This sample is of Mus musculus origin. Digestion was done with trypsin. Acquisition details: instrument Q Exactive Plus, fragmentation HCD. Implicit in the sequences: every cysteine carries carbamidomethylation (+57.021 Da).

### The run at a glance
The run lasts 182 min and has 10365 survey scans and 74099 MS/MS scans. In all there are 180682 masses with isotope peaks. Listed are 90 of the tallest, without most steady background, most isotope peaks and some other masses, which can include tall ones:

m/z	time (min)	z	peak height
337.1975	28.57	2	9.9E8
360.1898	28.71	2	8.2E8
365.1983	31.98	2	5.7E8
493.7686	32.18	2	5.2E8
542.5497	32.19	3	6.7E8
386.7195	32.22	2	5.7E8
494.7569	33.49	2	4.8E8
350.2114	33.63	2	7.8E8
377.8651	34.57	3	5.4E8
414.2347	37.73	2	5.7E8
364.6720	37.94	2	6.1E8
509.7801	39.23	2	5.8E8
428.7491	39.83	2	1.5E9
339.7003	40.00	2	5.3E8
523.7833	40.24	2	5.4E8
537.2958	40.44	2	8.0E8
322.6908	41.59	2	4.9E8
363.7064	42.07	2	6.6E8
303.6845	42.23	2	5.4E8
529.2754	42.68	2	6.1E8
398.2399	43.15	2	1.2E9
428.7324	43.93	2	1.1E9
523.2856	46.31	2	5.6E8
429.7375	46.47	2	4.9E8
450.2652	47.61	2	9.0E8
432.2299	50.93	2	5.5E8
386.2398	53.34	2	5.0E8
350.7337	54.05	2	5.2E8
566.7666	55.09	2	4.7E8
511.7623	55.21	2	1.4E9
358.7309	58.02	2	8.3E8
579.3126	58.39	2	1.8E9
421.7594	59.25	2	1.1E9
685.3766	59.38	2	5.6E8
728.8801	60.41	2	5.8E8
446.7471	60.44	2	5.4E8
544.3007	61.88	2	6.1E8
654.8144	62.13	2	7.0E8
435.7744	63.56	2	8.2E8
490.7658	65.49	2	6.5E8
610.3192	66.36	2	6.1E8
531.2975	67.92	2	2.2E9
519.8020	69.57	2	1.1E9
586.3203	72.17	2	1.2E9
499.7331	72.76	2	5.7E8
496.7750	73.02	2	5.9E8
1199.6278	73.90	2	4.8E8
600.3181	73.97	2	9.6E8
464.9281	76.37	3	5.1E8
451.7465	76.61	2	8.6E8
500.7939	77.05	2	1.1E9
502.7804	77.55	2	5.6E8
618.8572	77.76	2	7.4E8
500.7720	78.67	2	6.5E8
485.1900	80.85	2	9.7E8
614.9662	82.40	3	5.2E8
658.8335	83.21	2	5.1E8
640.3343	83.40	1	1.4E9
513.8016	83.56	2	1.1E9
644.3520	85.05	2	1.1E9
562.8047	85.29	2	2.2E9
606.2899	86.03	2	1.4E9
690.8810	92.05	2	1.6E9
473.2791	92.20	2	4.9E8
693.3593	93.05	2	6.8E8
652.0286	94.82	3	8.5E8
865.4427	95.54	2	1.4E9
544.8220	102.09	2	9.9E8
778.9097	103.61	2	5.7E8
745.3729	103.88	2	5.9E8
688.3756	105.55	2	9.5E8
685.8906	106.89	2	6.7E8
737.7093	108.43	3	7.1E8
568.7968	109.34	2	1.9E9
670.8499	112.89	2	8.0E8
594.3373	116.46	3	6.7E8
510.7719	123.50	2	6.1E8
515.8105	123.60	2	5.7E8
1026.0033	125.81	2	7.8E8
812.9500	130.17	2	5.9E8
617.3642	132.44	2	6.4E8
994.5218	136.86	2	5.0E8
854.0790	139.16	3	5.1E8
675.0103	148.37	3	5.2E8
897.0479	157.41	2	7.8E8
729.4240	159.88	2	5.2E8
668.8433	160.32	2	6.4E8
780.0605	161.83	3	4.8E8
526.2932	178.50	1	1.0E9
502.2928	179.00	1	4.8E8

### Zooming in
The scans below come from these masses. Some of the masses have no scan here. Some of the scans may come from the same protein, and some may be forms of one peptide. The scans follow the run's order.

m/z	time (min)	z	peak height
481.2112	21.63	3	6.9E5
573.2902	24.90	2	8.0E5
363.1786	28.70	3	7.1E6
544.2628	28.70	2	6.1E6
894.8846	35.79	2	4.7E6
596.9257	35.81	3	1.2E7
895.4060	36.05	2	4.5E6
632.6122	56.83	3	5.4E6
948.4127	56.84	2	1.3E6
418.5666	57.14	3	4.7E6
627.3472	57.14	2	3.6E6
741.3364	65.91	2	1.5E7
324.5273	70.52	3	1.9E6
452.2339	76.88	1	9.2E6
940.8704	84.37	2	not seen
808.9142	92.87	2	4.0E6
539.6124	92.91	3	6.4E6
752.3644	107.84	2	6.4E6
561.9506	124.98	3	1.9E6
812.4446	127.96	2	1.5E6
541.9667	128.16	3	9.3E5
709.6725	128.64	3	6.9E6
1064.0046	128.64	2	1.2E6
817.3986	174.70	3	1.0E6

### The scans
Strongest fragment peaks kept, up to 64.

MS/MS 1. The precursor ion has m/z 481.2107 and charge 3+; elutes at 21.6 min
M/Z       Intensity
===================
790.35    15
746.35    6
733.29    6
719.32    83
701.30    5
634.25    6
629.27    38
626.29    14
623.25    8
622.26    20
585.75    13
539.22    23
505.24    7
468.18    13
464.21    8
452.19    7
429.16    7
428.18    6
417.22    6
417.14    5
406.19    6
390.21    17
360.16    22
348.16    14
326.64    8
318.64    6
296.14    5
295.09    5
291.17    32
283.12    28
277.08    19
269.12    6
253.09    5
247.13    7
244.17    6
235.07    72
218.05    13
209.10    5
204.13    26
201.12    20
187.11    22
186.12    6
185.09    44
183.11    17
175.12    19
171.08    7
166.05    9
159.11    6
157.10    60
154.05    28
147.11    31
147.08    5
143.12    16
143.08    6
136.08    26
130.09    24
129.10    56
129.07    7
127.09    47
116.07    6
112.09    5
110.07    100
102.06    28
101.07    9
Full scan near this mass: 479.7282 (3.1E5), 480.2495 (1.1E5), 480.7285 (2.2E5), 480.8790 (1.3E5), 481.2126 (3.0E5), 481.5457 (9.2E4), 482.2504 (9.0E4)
Peak labels: 102.06 = imm(E); 110.07 = imm(H); 129.10 = y1-H2O; 130.09 = y1-NH3; 147.11 = y1; 157.10 = a2; 185.09 = b2; 186.12 = y2-H2O; 187.11 = y2-NH3; 204.13 = y2; 209.10 = int. HA; 291.17 = y3; 326.64 = b7^2; 360.16 = y7^2; 406.19 = y4; 428.18 = int. PSGGE; 464.21 = y9^2; 585.75 = y12^2; 622.26 = y6; 629.27 = y13^2; 634.25 = b7-H2O; 701.30 = y7-H2O; 719.32 = y7; 790.35 = y8
Best candidate: SPSGGEHAPSEDSGK
Match probability: 0.99
Source protein: Phosphatidylinositol-3-phosphate phosphatase MTMR7 (Mtmr7, Q9Z2C9)

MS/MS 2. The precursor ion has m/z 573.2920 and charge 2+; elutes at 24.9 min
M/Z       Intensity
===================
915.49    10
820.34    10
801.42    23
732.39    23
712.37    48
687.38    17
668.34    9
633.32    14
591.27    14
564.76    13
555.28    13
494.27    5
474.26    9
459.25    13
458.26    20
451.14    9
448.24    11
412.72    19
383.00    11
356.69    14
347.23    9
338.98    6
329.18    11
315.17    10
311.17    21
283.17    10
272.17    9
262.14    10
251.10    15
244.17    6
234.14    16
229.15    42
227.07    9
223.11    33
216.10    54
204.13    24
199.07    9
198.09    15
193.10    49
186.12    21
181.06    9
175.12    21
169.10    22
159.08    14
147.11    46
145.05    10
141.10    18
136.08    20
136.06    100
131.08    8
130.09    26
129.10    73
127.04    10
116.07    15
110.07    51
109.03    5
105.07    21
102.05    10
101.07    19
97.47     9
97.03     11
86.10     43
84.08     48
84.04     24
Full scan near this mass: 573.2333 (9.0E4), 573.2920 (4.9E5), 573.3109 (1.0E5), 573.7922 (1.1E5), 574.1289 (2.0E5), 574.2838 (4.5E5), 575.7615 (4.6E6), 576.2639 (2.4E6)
Peak labels: 84.04 = imm(Q-NH3); 84.08 = imm(K-NH3); 101.07 = imm(Q); 110.07 = imm(H); 129.10 = y1-H2O; 130.09 = y1-NH3; 136.08 = imm(Y); 147.11 = y1; 186.12 = y2-H2O; 204.13 = y2; 223.11 = a2; 251.10 = b2; 315.17 = y3-NH3; 412.72 = y8^2; 448.24 = y9^2; 474.26 = y5; 687.38 = y7
Best candidate: SYAHNVAAQGK
Match probability: 0.99
Source protein: Rab GDP dissociation inhibitor alpha (Gdi1, P50396)

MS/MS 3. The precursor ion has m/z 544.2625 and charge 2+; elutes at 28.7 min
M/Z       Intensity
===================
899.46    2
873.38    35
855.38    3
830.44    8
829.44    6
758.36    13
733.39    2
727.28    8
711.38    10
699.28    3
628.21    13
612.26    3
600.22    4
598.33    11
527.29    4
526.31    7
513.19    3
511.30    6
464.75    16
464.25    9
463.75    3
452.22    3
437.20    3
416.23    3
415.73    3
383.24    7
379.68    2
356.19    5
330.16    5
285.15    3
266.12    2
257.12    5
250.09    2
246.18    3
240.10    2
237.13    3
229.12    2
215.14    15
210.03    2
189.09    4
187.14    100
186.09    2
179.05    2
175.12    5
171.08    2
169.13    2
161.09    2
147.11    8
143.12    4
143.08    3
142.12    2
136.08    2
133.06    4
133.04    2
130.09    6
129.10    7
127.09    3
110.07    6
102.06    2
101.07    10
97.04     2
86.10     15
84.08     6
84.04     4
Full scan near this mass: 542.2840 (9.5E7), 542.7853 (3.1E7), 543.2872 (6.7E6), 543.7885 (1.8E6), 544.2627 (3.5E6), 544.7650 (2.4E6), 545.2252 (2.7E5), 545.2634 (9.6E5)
Peak labels: 84.08 = imm(K-NH3); 86.10 = imm(L/I); 110.07 = imm(H); 129.10 = y1-H2O; 130.09 = y1-NH3; 133.04 = imm(C(cam)); 147.11 = y1; 187.14 = a2; 215.14 = b2; 229.12 = int. LN[Deamidated]; 237.13 = int. HV; 246.18 = y2; 266.12 = int. GAH; 330.16 = b3; 379.68 = y7^2; 383.24 = y3; 437.20 = y8^2; 511.30 = y5; 598.33 = y6; 758.36 = y7; 855.38 = y8-H2O; 873.38 = y8
Best candidate: TLN[Deamidated]CSGAHVK
Match probability: 0.99
Source protein: Disintegrin and metalloproteinase domain-containing protein 22 (Adam22, Q9R1V6)

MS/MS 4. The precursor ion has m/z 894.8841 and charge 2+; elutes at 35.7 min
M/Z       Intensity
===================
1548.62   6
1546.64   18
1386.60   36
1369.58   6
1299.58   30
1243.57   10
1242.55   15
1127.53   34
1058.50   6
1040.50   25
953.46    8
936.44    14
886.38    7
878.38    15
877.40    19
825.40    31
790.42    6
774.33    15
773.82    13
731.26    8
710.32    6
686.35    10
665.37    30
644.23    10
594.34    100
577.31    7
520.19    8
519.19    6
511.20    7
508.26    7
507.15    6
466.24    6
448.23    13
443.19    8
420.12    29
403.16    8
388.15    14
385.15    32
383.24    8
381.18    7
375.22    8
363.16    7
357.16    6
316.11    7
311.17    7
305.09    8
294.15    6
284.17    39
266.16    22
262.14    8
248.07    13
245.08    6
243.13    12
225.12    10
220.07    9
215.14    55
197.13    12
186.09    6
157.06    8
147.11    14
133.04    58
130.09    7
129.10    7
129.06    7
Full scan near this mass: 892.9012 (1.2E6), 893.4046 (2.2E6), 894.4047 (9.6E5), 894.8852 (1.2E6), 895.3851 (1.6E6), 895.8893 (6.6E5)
Peak labels: 129.10 = y1-H2O; 130.09 = y1-NH3; 133.04 = imm(C(cam)); 147.11 = y1; 215.14 = a2; 220.07 = int. CS-CO; 225.12 = b2-H2O; 243.13 = b2; 248.07 = int. CS; 266.16 = y2-H2O; 284.17 = y2; 305.09 = int. CSG; 311.17 = int. PNV; 383.24 = y3; 385.15 = b3-H2O; 403.16 = b3; 420.12 = int. CSGN[Deamidated]; 448.23 = int. PNVH; 577.31 = y5-NH3; 594.34 = y5; 644.23 = b6-H2O; 665.37 = y6; 731.26 = b7-H2O; 773.82 = y14^2; 774.33 = y14^2 isotope; 825.40 = y7; 886.38 = p-NH3^2; 936.44 = y8-NH3; 953.46 = y8; 1040.50 = y9; 1127.53 = y10; 1242.55 = y11; 1299.58 = y12; 1369.58 = y13-NH3; 1386.60 = y13; 1546.64 = y14
Best candidate: EICSGN[Deamidated]SSQCAPNVHK
Match probability: 0.99
Source protein: Disintegrin and metalloproteinase domain-containing protein 22 (Adam22, Q9R1V6)

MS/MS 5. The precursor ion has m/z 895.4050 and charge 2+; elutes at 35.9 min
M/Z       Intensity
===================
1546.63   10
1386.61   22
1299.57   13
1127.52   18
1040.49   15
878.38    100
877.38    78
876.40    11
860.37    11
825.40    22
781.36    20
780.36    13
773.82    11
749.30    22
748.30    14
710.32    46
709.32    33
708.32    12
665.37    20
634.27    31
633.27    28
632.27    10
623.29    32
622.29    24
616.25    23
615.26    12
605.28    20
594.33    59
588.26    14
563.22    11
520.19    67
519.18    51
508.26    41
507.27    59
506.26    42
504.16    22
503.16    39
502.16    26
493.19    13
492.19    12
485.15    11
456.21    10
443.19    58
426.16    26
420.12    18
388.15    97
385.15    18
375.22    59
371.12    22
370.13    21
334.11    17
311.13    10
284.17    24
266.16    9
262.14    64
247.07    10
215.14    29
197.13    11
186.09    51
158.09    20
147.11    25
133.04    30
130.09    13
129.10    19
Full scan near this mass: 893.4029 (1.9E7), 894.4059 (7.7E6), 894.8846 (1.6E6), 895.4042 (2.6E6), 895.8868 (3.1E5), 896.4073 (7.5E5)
Peak labels: 129.10 = y1-H2O; 130.09 = y1-NH3; 133.04 = imm(C(cam)); 147.11 = y1; 215.14 = a2; 266.16 = y2-H2O; 284.17 = y2; 385.15 = b3-H2O; 594.33 = y5; 665.37 = y6; 773.82 = y14^2; 825.40 = y7; 1040.49 = y9; 1127.52 = y10; 1299.57 = y12; 1386.61 = y13; 1546.63 = y14
Best candidate: EICSGN[Deamidated]SSQCAPNVHK via the M+1 peak
Match probability: 0.90
Source protein: Disintegrin and metalloproteinase domain-containing protein 22 (Adam22, Q9R1V6)

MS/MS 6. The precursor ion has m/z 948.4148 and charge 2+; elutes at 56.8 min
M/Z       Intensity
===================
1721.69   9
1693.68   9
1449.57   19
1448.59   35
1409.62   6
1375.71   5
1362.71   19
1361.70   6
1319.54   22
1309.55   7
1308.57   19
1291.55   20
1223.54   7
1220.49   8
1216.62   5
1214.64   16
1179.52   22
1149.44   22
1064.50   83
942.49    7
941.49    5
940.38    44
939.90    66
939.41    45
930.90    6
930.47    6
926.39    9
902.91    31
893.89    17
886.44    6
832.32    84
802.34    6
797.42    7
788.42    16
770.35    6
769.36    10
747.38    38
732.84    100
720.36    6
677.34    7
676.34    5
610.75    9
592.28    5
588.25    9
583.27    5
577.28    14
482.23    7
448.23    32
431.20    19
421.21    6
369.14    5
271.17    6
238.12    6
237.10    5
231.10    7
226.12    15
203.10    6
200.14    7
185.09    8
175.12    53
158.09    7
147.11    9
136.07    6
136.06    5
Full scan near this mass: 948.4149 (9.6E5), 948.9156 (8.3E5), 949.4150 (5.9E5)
Peak labels: 158.09 = y1-NH3; 175.12 = y1; 203.10 = int. TE-CO; 231.10 = int. TE; 271.17 = y2-NH3; 431.20 = y3-NH3; 448.23 = y3; 577.28 = y4; 588.25 = b5; 610.75 = b11^2; 676.34 = y5; 732.84 = y12^2; 747.38 = y6; 832.32 = b7; 939.41 = p-H2O^2; 939.90 = p-NH3^2; 1064.50 = y9; 1149.44 = b10; 1179.52 = y10; 1220.49 = b11; 1291.55 = y11-NH3; 1308.57 = y11; 1319.54 = b12; 1448.59 = b13; 1721.69 = b15
Best candidate: VGCDREDSTEAVECLR
Match probability: 0.99
Source protein: Neuroligin-2 (Nlgn2, Q69ZK9)

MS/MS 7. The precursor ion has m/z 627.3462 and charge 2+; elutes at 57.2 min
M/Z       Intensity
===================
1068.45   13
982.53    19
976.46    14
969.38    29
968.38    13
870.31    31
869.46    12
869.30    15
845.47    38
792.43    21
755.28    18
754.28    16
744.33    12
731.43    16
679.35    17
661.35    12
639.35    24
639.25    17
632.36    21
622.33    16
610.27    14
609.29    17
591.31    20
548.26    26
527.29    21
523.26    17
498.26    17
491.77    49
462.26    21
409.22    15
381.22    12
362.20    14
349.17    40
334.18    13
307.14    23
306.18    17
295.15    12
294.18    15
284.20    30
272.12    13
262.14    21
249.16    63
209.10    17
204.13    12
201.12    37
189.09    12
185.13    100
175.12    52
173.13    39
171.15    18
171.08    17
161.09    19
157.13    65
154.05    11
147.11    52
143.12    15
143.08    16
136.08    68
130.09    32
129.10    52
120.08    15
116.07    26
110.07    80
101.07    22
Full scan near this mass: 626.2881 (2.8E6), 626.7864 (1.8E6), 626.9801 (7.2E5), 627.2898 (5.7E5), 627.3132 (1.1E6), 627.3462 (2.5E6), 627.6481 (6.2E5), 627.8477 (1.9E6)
Peak labels: 110.07 = imm(H); 129.10 = y1-H2O; 130.09 = y1-NH3; 147.11 = y1; 173.13 = a2; 201.12 = b2; 262.14 = y2; 284.20 = int. GII; 349.17 = y3; 381.22 = a4; 409.22 = b4; 462.26 = y4; 491.77 = y9^2; 523.26 = b5; 527.29 = y10^2; 622.33 = b6; 632.36 = y6; 661.35 = b7-H2O; 679.35 = b7; 731.43 = y7; 792.43 = b8; 845.47 = y8; 982.53 = y9
Best candidate: SLAHNVGIISDK
Match probability: 0.99
Source protein: Disintegrin and metalloproteinase domain-containing protein 22 (Adam22, Q9R1V6)

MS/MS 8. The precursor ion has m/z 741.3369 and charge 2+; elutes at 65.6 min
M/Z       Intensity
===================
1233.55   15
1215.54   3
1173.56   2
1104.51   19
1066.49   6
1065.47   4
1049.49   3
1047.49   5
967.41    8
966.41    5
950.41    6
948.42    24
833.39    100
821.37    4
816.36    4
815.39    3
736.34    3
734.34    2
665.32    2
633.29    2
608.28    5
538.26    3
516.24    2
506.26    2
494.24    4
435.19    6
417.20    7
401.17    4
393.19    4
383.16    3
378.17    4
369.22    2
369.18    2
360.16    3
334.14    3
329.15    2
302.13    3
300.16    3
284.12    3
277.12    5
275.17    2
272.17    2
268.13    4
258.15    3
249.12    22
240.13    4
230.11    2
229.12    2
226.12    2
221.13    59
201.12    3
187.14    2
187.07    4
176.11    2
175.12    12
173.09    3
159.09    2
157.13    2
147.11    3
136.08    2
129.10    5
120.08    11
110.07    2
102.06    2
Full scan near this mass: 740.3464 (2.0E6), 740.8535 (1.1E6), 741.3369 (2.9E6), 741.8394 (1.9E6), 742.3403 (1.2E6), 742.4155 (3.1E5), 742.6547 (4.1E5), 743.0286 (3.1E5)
Peak labels: 102.06 = imm(E); 120.08 = imm(F); 175.12 = y1; 187.07 = int. EG; 221.13 = a2; 226.12 = int. PQ; 249.12 = b2; 277.12 = int. FE; 334.14 = int. FEG; 360.16 = b3-H2O; 369.18 = int. GVDP; 378.17 = b3; 393.19 = y3; 401.17 = int. EGVD; 417.20 = y7^2; 435.19 = b4; 494.24 = y4; 516.24 = b5-H2O; 608.28 = y5; 736.34 = y6; 815.39 = y7-H2O; 816.36 = y7-NH3; 833.39 = y7; 948.42 = y8; 1047.49 = y9; 1104.51 = y10; 1215.54 = y11-H2O; 1233.55 = y11
Best candidate: TFEGVDPQNTSMR
Match probability: 0.99
Source protein: Rab GDP dissociation inhibitor alpha (Gdi1, P50396)

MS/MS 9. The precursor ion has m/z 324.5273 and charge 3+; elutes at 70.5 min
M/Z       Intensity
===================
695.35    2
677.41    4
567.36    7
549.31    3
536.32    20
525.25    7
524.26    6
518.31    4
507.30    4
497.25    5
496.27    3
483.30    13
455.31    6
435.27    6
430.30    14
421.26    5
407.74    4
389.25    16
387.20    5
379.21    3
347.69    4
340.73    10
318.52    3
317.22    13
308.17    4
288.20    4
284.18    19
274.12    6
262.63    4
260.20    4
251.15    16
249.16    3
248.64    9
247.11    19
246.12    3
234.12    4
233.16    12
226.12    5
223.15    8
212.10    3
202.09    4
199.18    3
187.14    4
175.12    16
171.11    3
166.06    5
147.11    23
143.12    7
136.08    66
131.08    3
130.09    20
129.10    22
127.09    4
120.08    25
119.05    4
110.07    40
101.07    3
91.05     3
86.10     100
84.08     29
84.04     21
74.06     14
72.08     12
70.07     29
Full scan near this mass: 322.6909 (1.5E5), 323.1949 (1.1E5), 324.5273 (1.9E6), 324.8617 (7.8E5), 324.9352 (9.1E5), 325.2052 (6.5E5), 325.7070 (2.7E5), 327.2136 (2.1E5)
Peak labels: 74.06 = y1^2; 84.04 = imm(Q-NH3); 84.08 = imm(K-NH3); 86.10 = imm(L/I); 101.07 = a1; 110.07 = imm(H); 129.10 = y1-H2O; 130.09 = y1-NH3; 136.08 = imm(Y); 143.12 = int. IG-CO; 147.11 = y1; 171.11 = int. IG; 223.15 = int. LH-CO; 251.15 = int. LH; 260.20 = y2; 262.63 = b4-H2O^2; 274.12 = b2-H2O; 284.18 = y5^2; 308.17 = int. HIG; 317.22 = y3; 318.52 = p-H2O^3; 340.73 = y6^2; 347.69 = b6-H2O^2; 387.20 = b3-H2O; 421.26 = int. LHIG; 430.30 = y4; 524.26 = b4-H2O; 525.25 = b4-NH3; 567.36 = y5; 695.35 = b6-NH3
Best candidate: QYLHIGLK
Match probability: 0.99
Source protein: Neuroligin-2 (Nlgn2, Q69ZK9)

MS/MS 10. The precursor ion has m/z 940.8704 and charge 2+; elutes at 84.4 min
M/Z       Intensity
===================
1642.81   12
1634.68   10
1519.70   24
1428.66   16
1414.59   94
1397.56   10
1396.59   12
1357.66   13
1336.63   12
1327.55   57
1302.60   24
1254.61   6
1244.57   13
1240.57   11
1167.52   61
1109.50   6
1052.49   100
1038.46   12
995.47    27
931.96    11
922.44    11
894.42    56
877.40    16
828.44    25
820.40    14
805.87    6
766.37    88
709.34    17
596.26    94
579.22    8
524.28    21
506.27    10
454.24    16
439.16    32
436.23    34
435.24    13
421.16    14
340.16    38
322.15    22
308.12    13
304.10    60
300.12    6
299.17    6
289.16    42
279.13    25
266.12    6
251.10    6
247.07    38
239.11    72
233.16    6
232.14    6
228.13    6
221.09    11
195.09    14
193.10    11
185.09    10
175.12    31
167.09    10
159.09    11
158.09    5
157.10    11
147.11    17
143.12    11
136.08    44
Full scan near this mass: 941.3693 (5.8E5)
Peak labels: 136.08 = imm(Y); 158.09 = y1-NH3; 175.12 = y1; 193.10 = int. GY-CO; 221.09 = int. GY; 232.14 = y2; 247.07 = b2; 251.10 = int. YS; 289.16 = y3; 299.17 = int. QGI; 304.10 = b3; 308.12 = int. GYS; 436.23 = y4; 596.26 = y5; 709.34 = y6; 766.37 = y7; 877.40 = y8-NH3; 894.42 = y8; 995.47 = y9; 1052.49 = y10; 1167.52 = y11; 1327.55 = y12; 1397.56 = y13-NH3; 1414.59 = y13; 1634.68 = y15
Best candidate: MDGYSCDGTQGICFGGR
Match probability: 0.99
Source protein: Disintegrin and metalloproteinase domain-containing protein 22 (Adam22, Q9R1V6)

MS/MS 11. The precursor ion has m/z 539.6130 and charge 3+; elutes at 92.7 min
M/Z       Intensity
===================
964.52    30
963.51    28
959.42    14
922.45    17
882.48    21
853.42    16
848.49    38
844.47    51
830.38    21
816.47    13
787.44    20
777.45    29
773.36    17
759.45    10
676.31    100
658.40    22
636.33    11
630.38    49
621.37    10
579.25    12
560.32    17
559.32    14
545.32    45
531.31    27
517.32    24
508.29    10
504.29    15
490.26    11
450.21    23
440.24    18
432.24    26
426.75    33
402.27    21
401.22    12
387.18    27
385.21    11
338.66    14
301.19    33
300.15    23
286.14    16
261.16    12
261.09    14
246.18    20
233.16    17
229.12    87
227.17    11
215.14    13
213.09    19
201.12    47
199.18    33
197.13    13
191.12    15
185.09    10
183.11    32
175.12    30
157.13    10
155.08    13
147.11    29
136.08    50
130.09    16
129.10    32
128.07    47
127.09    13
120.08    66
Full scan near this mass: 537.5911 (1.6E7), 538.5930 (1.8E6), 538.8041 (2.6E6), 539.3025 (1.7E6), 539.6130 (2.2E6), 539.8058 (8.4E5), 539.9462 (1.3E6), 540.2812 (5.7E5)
Peak labels: 120.08 = imm(F); 175.12 = y1; 300.15 = int. LEG; 338.66 = y6^2; 387.18 = y7^2; 432.24 = b3; 450.21 = y4; 517.32 = a4; 545.32 = b4; 579.25 = y5; 658.40 = b5; 676.31 = y6; 759.45 = a6; 773.36 = y7; 787.44 = b6; 816.47 = a7; 830.38 = y8; 844.47 = b7; 959.42 = y9
Best candidate: RFQILEGPPESMGR
Match probability: 0.99
Source protein: Rab GDP dissociation inhibitor alpha (Gdi1, P50396)

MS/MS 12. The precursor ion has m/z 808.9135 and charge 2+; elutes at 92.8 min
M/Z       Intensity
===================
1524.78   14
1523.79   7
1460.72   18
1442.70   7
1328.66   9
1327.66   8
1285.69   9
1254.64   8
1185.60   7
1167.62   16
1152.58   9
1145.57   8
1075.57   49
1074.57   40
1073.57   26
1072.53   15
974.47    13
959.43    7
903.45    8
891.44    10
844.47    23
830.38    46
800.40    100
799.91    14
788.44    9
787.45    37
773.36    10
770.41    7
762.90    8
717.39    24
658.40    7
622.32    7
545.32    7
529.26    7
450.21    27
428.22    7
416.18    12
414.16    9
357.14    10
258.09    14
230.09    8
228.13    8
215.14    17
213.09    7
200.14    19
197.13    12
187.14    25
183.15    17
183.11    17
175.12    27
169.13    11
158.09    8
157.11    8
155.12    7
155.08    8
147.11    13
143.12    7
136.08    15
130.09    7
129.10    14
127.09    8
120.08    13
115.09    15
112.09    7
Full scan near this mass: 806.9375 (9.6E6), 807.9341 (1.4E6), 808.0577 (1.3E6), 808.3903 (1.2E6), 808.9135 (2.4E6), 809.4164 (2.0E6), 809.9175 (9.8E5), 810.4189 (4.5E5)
The same neutral mass as scan 11, at another charge and at about the same time. Recurring here: that scan's b5, b6, b7, y1, y4, y7, y8 and y9.
Peak labels: 112.09 = imm(R-NH3); 120.08 = imm(F); 127.09 = int. GP-CO; 155.08 = int. GP; 157.11 = y1-H2O; 158.09 = y1-NH3; 175.12 = y1; 450.21 = y4; 545.32 = b4; 658.40 = b5; 770.41 = b6-NH3; 773.36 = y7; 787.45 = b6; 799.91 = p-H2O^2; 800.40 = p-NH3^2; 830.38 = y8; 844.47 = b7; 959.43 = y9; 1167.62 = b10; 1185.60 = y11; 1254.64 = b11; 1442.70 = b13; 1460.72 = y13
Best candidate: RFQILEGPPESMGR
Match probability: 0.99
Source protein: Rab GDP dissociation inhibitor alpha (Gdi1, P50396)

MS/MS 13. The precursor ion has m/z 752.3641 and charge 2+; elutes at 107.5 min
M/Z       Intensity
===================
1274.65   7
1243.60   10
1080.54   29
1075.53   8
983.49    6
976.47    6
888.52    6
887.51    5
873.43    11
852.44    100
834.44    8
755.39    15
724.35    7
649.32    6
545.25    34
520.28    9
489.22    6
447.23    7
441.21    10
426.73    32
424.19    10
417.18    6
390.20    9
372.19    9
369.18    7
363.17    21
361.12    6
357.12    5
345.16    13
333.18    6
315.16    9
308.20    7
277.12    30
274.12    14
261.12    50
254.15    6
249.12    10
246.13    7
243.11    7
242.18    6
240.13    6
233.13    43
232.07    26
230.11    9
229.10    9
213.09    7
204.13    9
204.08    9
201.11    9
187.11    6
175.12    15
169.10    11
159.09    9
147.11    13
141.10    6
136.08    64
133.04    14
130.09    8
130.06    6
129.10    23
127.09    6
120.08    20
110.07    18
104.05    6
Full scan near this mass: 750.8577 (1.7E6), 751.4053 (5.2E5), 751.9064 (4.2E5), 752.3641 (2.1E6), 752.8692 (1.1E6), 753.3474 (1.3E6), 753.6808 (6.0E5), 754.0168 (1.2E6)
Peak labels: 104.05 = imm(M); 129.10 = y1-H2O; 130.09 = y1-NH3; 136.08 = imm(Y); 147.11 = y1; 187.11 = y2-NH3; 201.11 = int. PM-CO; 204.13 = y2; 213.09 = int. PD; 229.10 = int. PM; 233.13 = a2; 243.11 = b2-H2O; 261.12 = b2; 308.20 = int. PPL; 315.16 = y3-H2O; 333.18 = y3; 424.19 = b3; 426.73 = y8^2; 489.22 = int. PYPM; 545.25 = y5; 649.32 = int. PPLPDE; 755.39 = y7; 834.44 = y8-H2O; 852.44 = y8; 983.49 = y9; 1080.54 = y10; 1243.60 = y11
Best candidate: YPYPMPPLPDEGK
Match probability: 0.99
Source protein: Disintegrin and metalloproteinase domain-containing protein 22 (Adam22, Q9R1V6)

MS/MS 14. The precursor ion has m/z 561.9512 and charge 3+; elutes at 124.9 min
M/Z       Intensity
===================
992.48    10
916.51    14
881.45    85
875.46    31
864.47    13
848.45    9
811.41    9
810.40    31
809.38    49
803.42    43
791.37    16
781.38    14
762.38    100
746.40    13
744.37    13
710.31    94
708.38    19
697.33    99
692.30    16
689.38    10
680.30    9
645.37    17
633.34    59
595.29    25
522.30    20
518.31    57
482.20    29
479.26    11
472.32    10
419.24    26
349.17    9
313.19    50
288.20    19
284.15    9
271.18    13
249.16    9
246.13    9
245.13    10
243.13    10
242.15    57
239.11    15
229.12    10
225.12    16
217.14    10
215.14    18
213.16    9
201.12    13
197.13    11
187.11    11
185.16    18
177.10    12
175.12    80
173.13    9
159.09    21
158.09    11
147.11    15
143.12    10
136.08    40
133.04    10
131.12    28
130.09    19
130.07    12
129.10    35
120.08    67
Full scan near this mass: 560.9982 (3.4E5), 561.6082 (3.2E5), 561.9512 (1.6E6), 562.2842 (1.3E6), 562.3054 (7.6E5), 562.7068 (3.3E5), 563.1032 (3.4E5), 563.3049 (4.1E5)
Peak labels: 158.09 = y1-NH3; 175.12 = y1; 185.16 = int. VI-CO; 201.12 = int. DI-CO; 213.16 = int. VI; 215.14 = int. IE-CO; 225.12 = int. IE-H2O; 229.12 = int. DI; 239.11 = b2; 243.13 = int. IE; 271.18 = y2-NH3; 288.20 = y2; 419.24 = y3; 482.20 = b4; 518.31 = y4; 595.29 = b5; 633.34 = y5; 692.30 = b6-H2O; 710.31 = b6; 744.37 = y6-H2O; 762.38 = y6; 781.38 = a7; 791.37 = b7-H2O; 809.38 = b7; 875.46 = y7
Best candidate: HTQDIDVIEDVMLR
Match probability: 0.99
Source protein: Endonuclease domain-containing 1 protein (Endod1, Q8C522)

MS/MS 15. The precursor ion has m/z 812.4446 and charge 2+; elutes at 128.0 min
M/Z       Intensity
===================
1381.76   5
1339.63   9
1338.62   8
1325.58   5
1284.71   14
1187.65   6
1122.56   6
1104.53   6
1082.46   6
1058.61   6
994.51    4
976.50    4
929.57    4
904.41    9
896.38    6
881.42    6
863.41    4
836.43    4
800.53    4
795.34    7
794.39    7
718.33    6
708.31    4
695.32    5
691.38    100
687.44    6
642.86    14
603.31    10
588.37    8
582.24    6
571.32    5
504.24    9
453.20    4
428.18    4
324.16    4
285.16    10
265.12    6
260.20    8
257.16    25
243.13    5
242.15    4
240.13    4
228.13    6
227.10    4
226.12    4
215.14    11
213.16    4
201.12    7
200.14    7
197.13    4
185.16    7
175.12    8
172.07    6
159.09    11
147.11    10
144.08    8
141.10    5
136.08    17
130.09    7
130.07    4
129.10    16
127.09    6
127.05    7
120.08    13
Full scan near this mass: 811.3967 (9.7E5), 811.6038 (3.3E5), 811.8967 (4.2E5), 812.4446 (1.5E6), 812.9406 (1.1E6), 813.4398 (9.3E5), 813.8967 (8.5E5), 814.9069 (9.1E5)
Peak labels: 129.10 = y1-H2O; 130.09 = y1-NH3; 147.11 = y1; 215.14 = a2; 243.13 = b2; 260.20 = y2; 324.16 = int. PPE; 453.20 = int. PPEE; 582.24 = int. PPEEE; 588.37 = y5; 642.86 = y11^2; 687.44 = y6; 691.38 = y12^2; 695.32 = b6; 800.53 = y7; 929.57 = y8; 1058.61 = y9; 1187.65 = y10; 1284.71 = y11; 1381.76 = y12
Best candidate: ELPPEEELVSLQLK
Match probability: 0.99
Source protein: Neuroligin-2 (Nlgn2, Q69ZK9)

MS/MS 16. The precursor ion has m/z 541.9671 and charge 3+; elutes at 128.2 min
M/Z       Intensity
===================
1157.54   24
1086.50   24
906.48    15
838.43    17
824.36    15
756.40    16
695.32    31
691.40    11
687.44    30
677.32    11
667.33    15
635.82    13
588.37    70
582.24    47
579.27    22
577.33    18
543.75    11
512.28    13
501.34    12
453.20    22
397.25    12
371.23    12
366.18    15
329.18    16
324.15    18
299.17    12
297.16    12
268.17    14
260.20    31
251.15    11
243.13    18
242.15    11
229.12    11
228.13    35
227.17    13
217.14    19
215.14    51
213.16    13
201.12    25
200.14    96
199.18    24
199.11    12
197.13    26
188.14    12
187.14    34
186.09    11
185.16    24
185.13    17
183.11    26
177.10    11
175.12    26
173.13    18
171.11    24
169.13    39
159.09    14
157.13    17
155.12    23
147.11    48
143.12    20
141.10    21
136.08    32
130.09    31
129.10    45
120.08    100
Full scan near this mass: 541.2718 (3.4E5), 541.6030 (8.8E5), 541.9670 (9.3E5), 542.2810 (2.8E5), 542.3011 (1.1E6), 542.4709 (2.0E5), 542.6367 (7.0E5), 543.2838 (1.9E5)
The same neutral mass as scan 15, in a different charge state and at about the same time. Recurring here: that scan's b2, b6, y1, y2, y5 and y6.
Peak labels: 129.10 = y1-H2O; 130.09 = y1-NH3; 147.11 = y1; 215.14 = a2; 243.13 = b2; 260.20 = y2; 324.15 = int. PPE; 329.18 = int. SLQ; 371.23 = y3-NH3; 453.20 = int. PPEE; 501.34 = y4; 582.24 = int. PPEEE; 588.37 = y5; 667.33 = a6; 677.32 = b6-H2O; 687.44 = y6; 695.32 = b6; 824.36 = b7
Best candidate: ELPPEEELVSLQLK
Match probability: 0.99
Source protein: Neuroligin-2 (Nlgn2, Q69ZK9)

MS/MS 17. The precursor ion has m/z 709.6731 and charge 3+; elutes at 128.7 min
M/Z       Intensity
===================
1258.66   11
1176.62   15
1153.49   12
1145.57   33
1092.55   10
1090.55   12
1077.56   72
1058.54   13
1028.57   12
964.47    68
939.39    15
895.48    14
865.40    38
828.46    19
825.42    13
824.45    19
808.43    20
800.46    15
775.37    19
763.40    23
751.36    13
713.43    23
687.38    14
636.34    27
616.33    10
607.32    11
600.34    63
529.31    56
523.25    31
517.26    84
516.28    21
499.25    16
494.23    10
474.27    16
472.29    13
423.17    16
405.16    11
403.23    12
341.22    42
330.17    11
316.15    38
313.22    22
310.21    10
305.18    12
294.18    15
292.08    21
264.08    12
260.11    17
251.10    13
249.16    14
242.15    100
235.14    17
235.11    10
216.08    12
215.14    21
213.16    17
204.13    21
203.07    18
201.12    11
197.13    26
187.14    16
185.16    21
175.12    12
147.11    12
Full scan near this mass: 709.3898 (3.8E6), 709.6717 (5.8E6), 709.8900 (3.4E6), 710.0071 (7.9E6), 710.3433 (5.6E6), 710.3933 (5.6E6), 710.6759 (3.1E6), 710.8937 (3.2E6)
Against scan 2, the neutral mass is about 981.43 Da heavier. Recurring here: that scan's y1, y2, y5 and y7.
Peak labels: 147.11 = y1; 203.07 = b2; 204.13 = y2; 316.15 = b3; 403.23 = y4; 474.27 = y5; 687.38 = y7; 775.37 = y14^2; 824.45 = y8; 895.48 = y9; 1058.54 = y10; 1145.57 = y11; 1258.66 = y12
Best candidate: SDIYVCMISYAHNVAAQGK
Match probability: 0.99
Source protein: Rab GDP dissociation inhibitor alpha (Gdi1, P50396)
Probably co-isolated: EHINLGCDVDFDIAGPSIR (3+, m/z 710.01): 175.12 = y1; 472.29 = y4; 494.23 = b4; 529.31 = y5; 600.34 = y6; 607.32 = b5; 713.43 = y7; 828.46 = y8; 1090.55 = y10; 1153.49 = b10

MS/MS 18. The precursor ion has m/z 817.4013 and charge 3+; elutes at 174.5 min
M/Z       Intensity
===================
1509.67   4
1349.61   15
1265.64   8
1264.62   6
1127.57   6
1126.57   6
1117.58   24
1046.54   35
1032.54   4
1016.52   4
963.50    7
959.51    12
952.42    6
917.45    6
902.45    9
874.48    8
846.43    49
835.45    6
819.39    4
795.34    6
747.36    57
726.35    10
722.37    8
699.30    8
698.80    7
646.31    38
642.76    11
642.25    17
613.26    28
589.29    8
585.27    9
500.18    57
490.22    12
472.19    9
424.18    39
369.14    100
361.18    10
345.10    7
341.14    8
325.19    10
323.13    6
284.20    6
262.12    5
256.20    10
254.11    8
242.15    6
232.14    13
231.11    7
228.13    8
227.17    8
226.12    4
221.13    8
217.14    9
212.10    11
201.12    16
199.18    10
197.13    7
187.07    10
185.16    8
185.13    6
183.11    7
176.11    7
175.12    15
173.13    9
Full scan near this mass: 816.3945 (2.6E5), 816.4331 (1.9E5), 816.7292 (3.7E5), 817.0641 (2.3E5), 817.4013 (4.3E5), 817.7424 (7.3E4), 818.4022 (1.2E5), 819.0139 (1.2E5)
Peak labels: 175.12 = y1; 232.14 = y2; 345.10 = int. DDN; 361.18 = y3; 490.22 = y4; 589.29 = y5; 646.31 = y6; 747.36 = y7; 846.43 = y8; 959.51 = y9; 1046.54 = y10; 1117.58 = y11
Best candidate: NAADMILLDDNFASIVTGVEQ[Deamidated]GR
Match probability: 0.99
Source protein: Potassium-transporting ATPase alpha chain 1 (Atp4a, Q64436)

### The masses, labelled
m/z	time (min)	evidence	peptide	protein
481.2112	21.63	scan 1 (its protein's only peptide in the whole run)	SPSGGEHAPSEDSGK	Mtmr7 (rests on one peptide)
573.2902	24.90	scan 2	SYAHNVAAQGK	Gdi1
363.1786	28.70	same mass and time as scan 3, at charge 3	TLN[Deamidated]CSGAHVK	Adam22
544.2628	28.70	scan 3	TLN[Deamidated]CSGAHVK	Adam22
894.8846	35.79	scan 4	EICSGN[Deamidated]SSQCAPNVHK	Adam22
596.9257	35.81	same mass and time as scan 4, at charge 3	EICSGN[Deamidated]SSQCAPNVHK	Adam22
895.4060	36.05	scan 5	EICSGN[Deamidated]SSQCAPNVHK via the M+1 peak	Adam22
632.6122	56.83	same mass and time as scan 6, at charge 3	VGCDREDSTEAVECLR	Nlgn2
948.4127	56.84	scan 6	VGCDREDSTEAVECLR	Nlgn2
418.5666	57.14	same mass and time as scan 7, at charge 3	SLAHNVGIISDK	Adam22
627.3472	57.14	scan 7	SLAHNVGIISDK	Adam22
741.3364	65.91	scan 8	TFEGVDPQNTSMR	Gdi1
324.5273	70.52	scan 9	QYLHIGLK	Nlgn2
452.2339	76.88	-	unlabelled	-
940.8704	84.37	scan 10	MDGYSCDGTQGICFGGR	Adam22
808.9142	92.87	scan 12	RFQILEGPPESMGR	Gdi1
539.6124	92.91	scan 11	RFQILEGPPESMGR	Gdi1
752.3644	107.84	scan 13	YPYPMPPLPDEGK	Adam22
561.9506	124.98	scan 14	HTQDIDVIEDVMLR	Endod1
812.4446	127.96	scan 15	ELPPEEELVSLQLK	Nlgn2
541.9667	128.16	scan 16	ELPPEEELVSLQLK	Nlgn2
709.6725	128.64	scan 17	SDIYVCMISYAHNVAAQGK	Gdi1
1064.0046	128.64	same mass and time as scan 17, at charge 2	SDIYVCMISYAHNVAAQGK	Gdi1
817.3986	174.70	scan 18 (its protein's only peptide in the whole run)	NAADMILLDDNFASIVTGVEQ[Deamidated]GR	Atp4a (rests on one peptide)

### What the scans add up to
- Scans 2, 8, 11, 12 and 17: 4 peptides of Rab GDP dissociation inhibitor alpha (Gdi1, P50396). These scans cover residues 55-68, 157-169 and 330-348 of its 447 residues.
- Scans 3, 4, 5, 7, 10 and 13: 5 peptides of Disintegrin and metalloproteinase domain-containing protein 22 (Adam22, Q9R1V6). These scans cover residues 371-382, 512-544, 630-639 and 878-890 of its 904 residues.
- Scans 6, 9, 15 and 16: 3 peptides of Neuroligin-2 (Nlgn2, Q69ZK9). These scans cover residues 315-330, 579-586 and 736-749 of its 836 residues.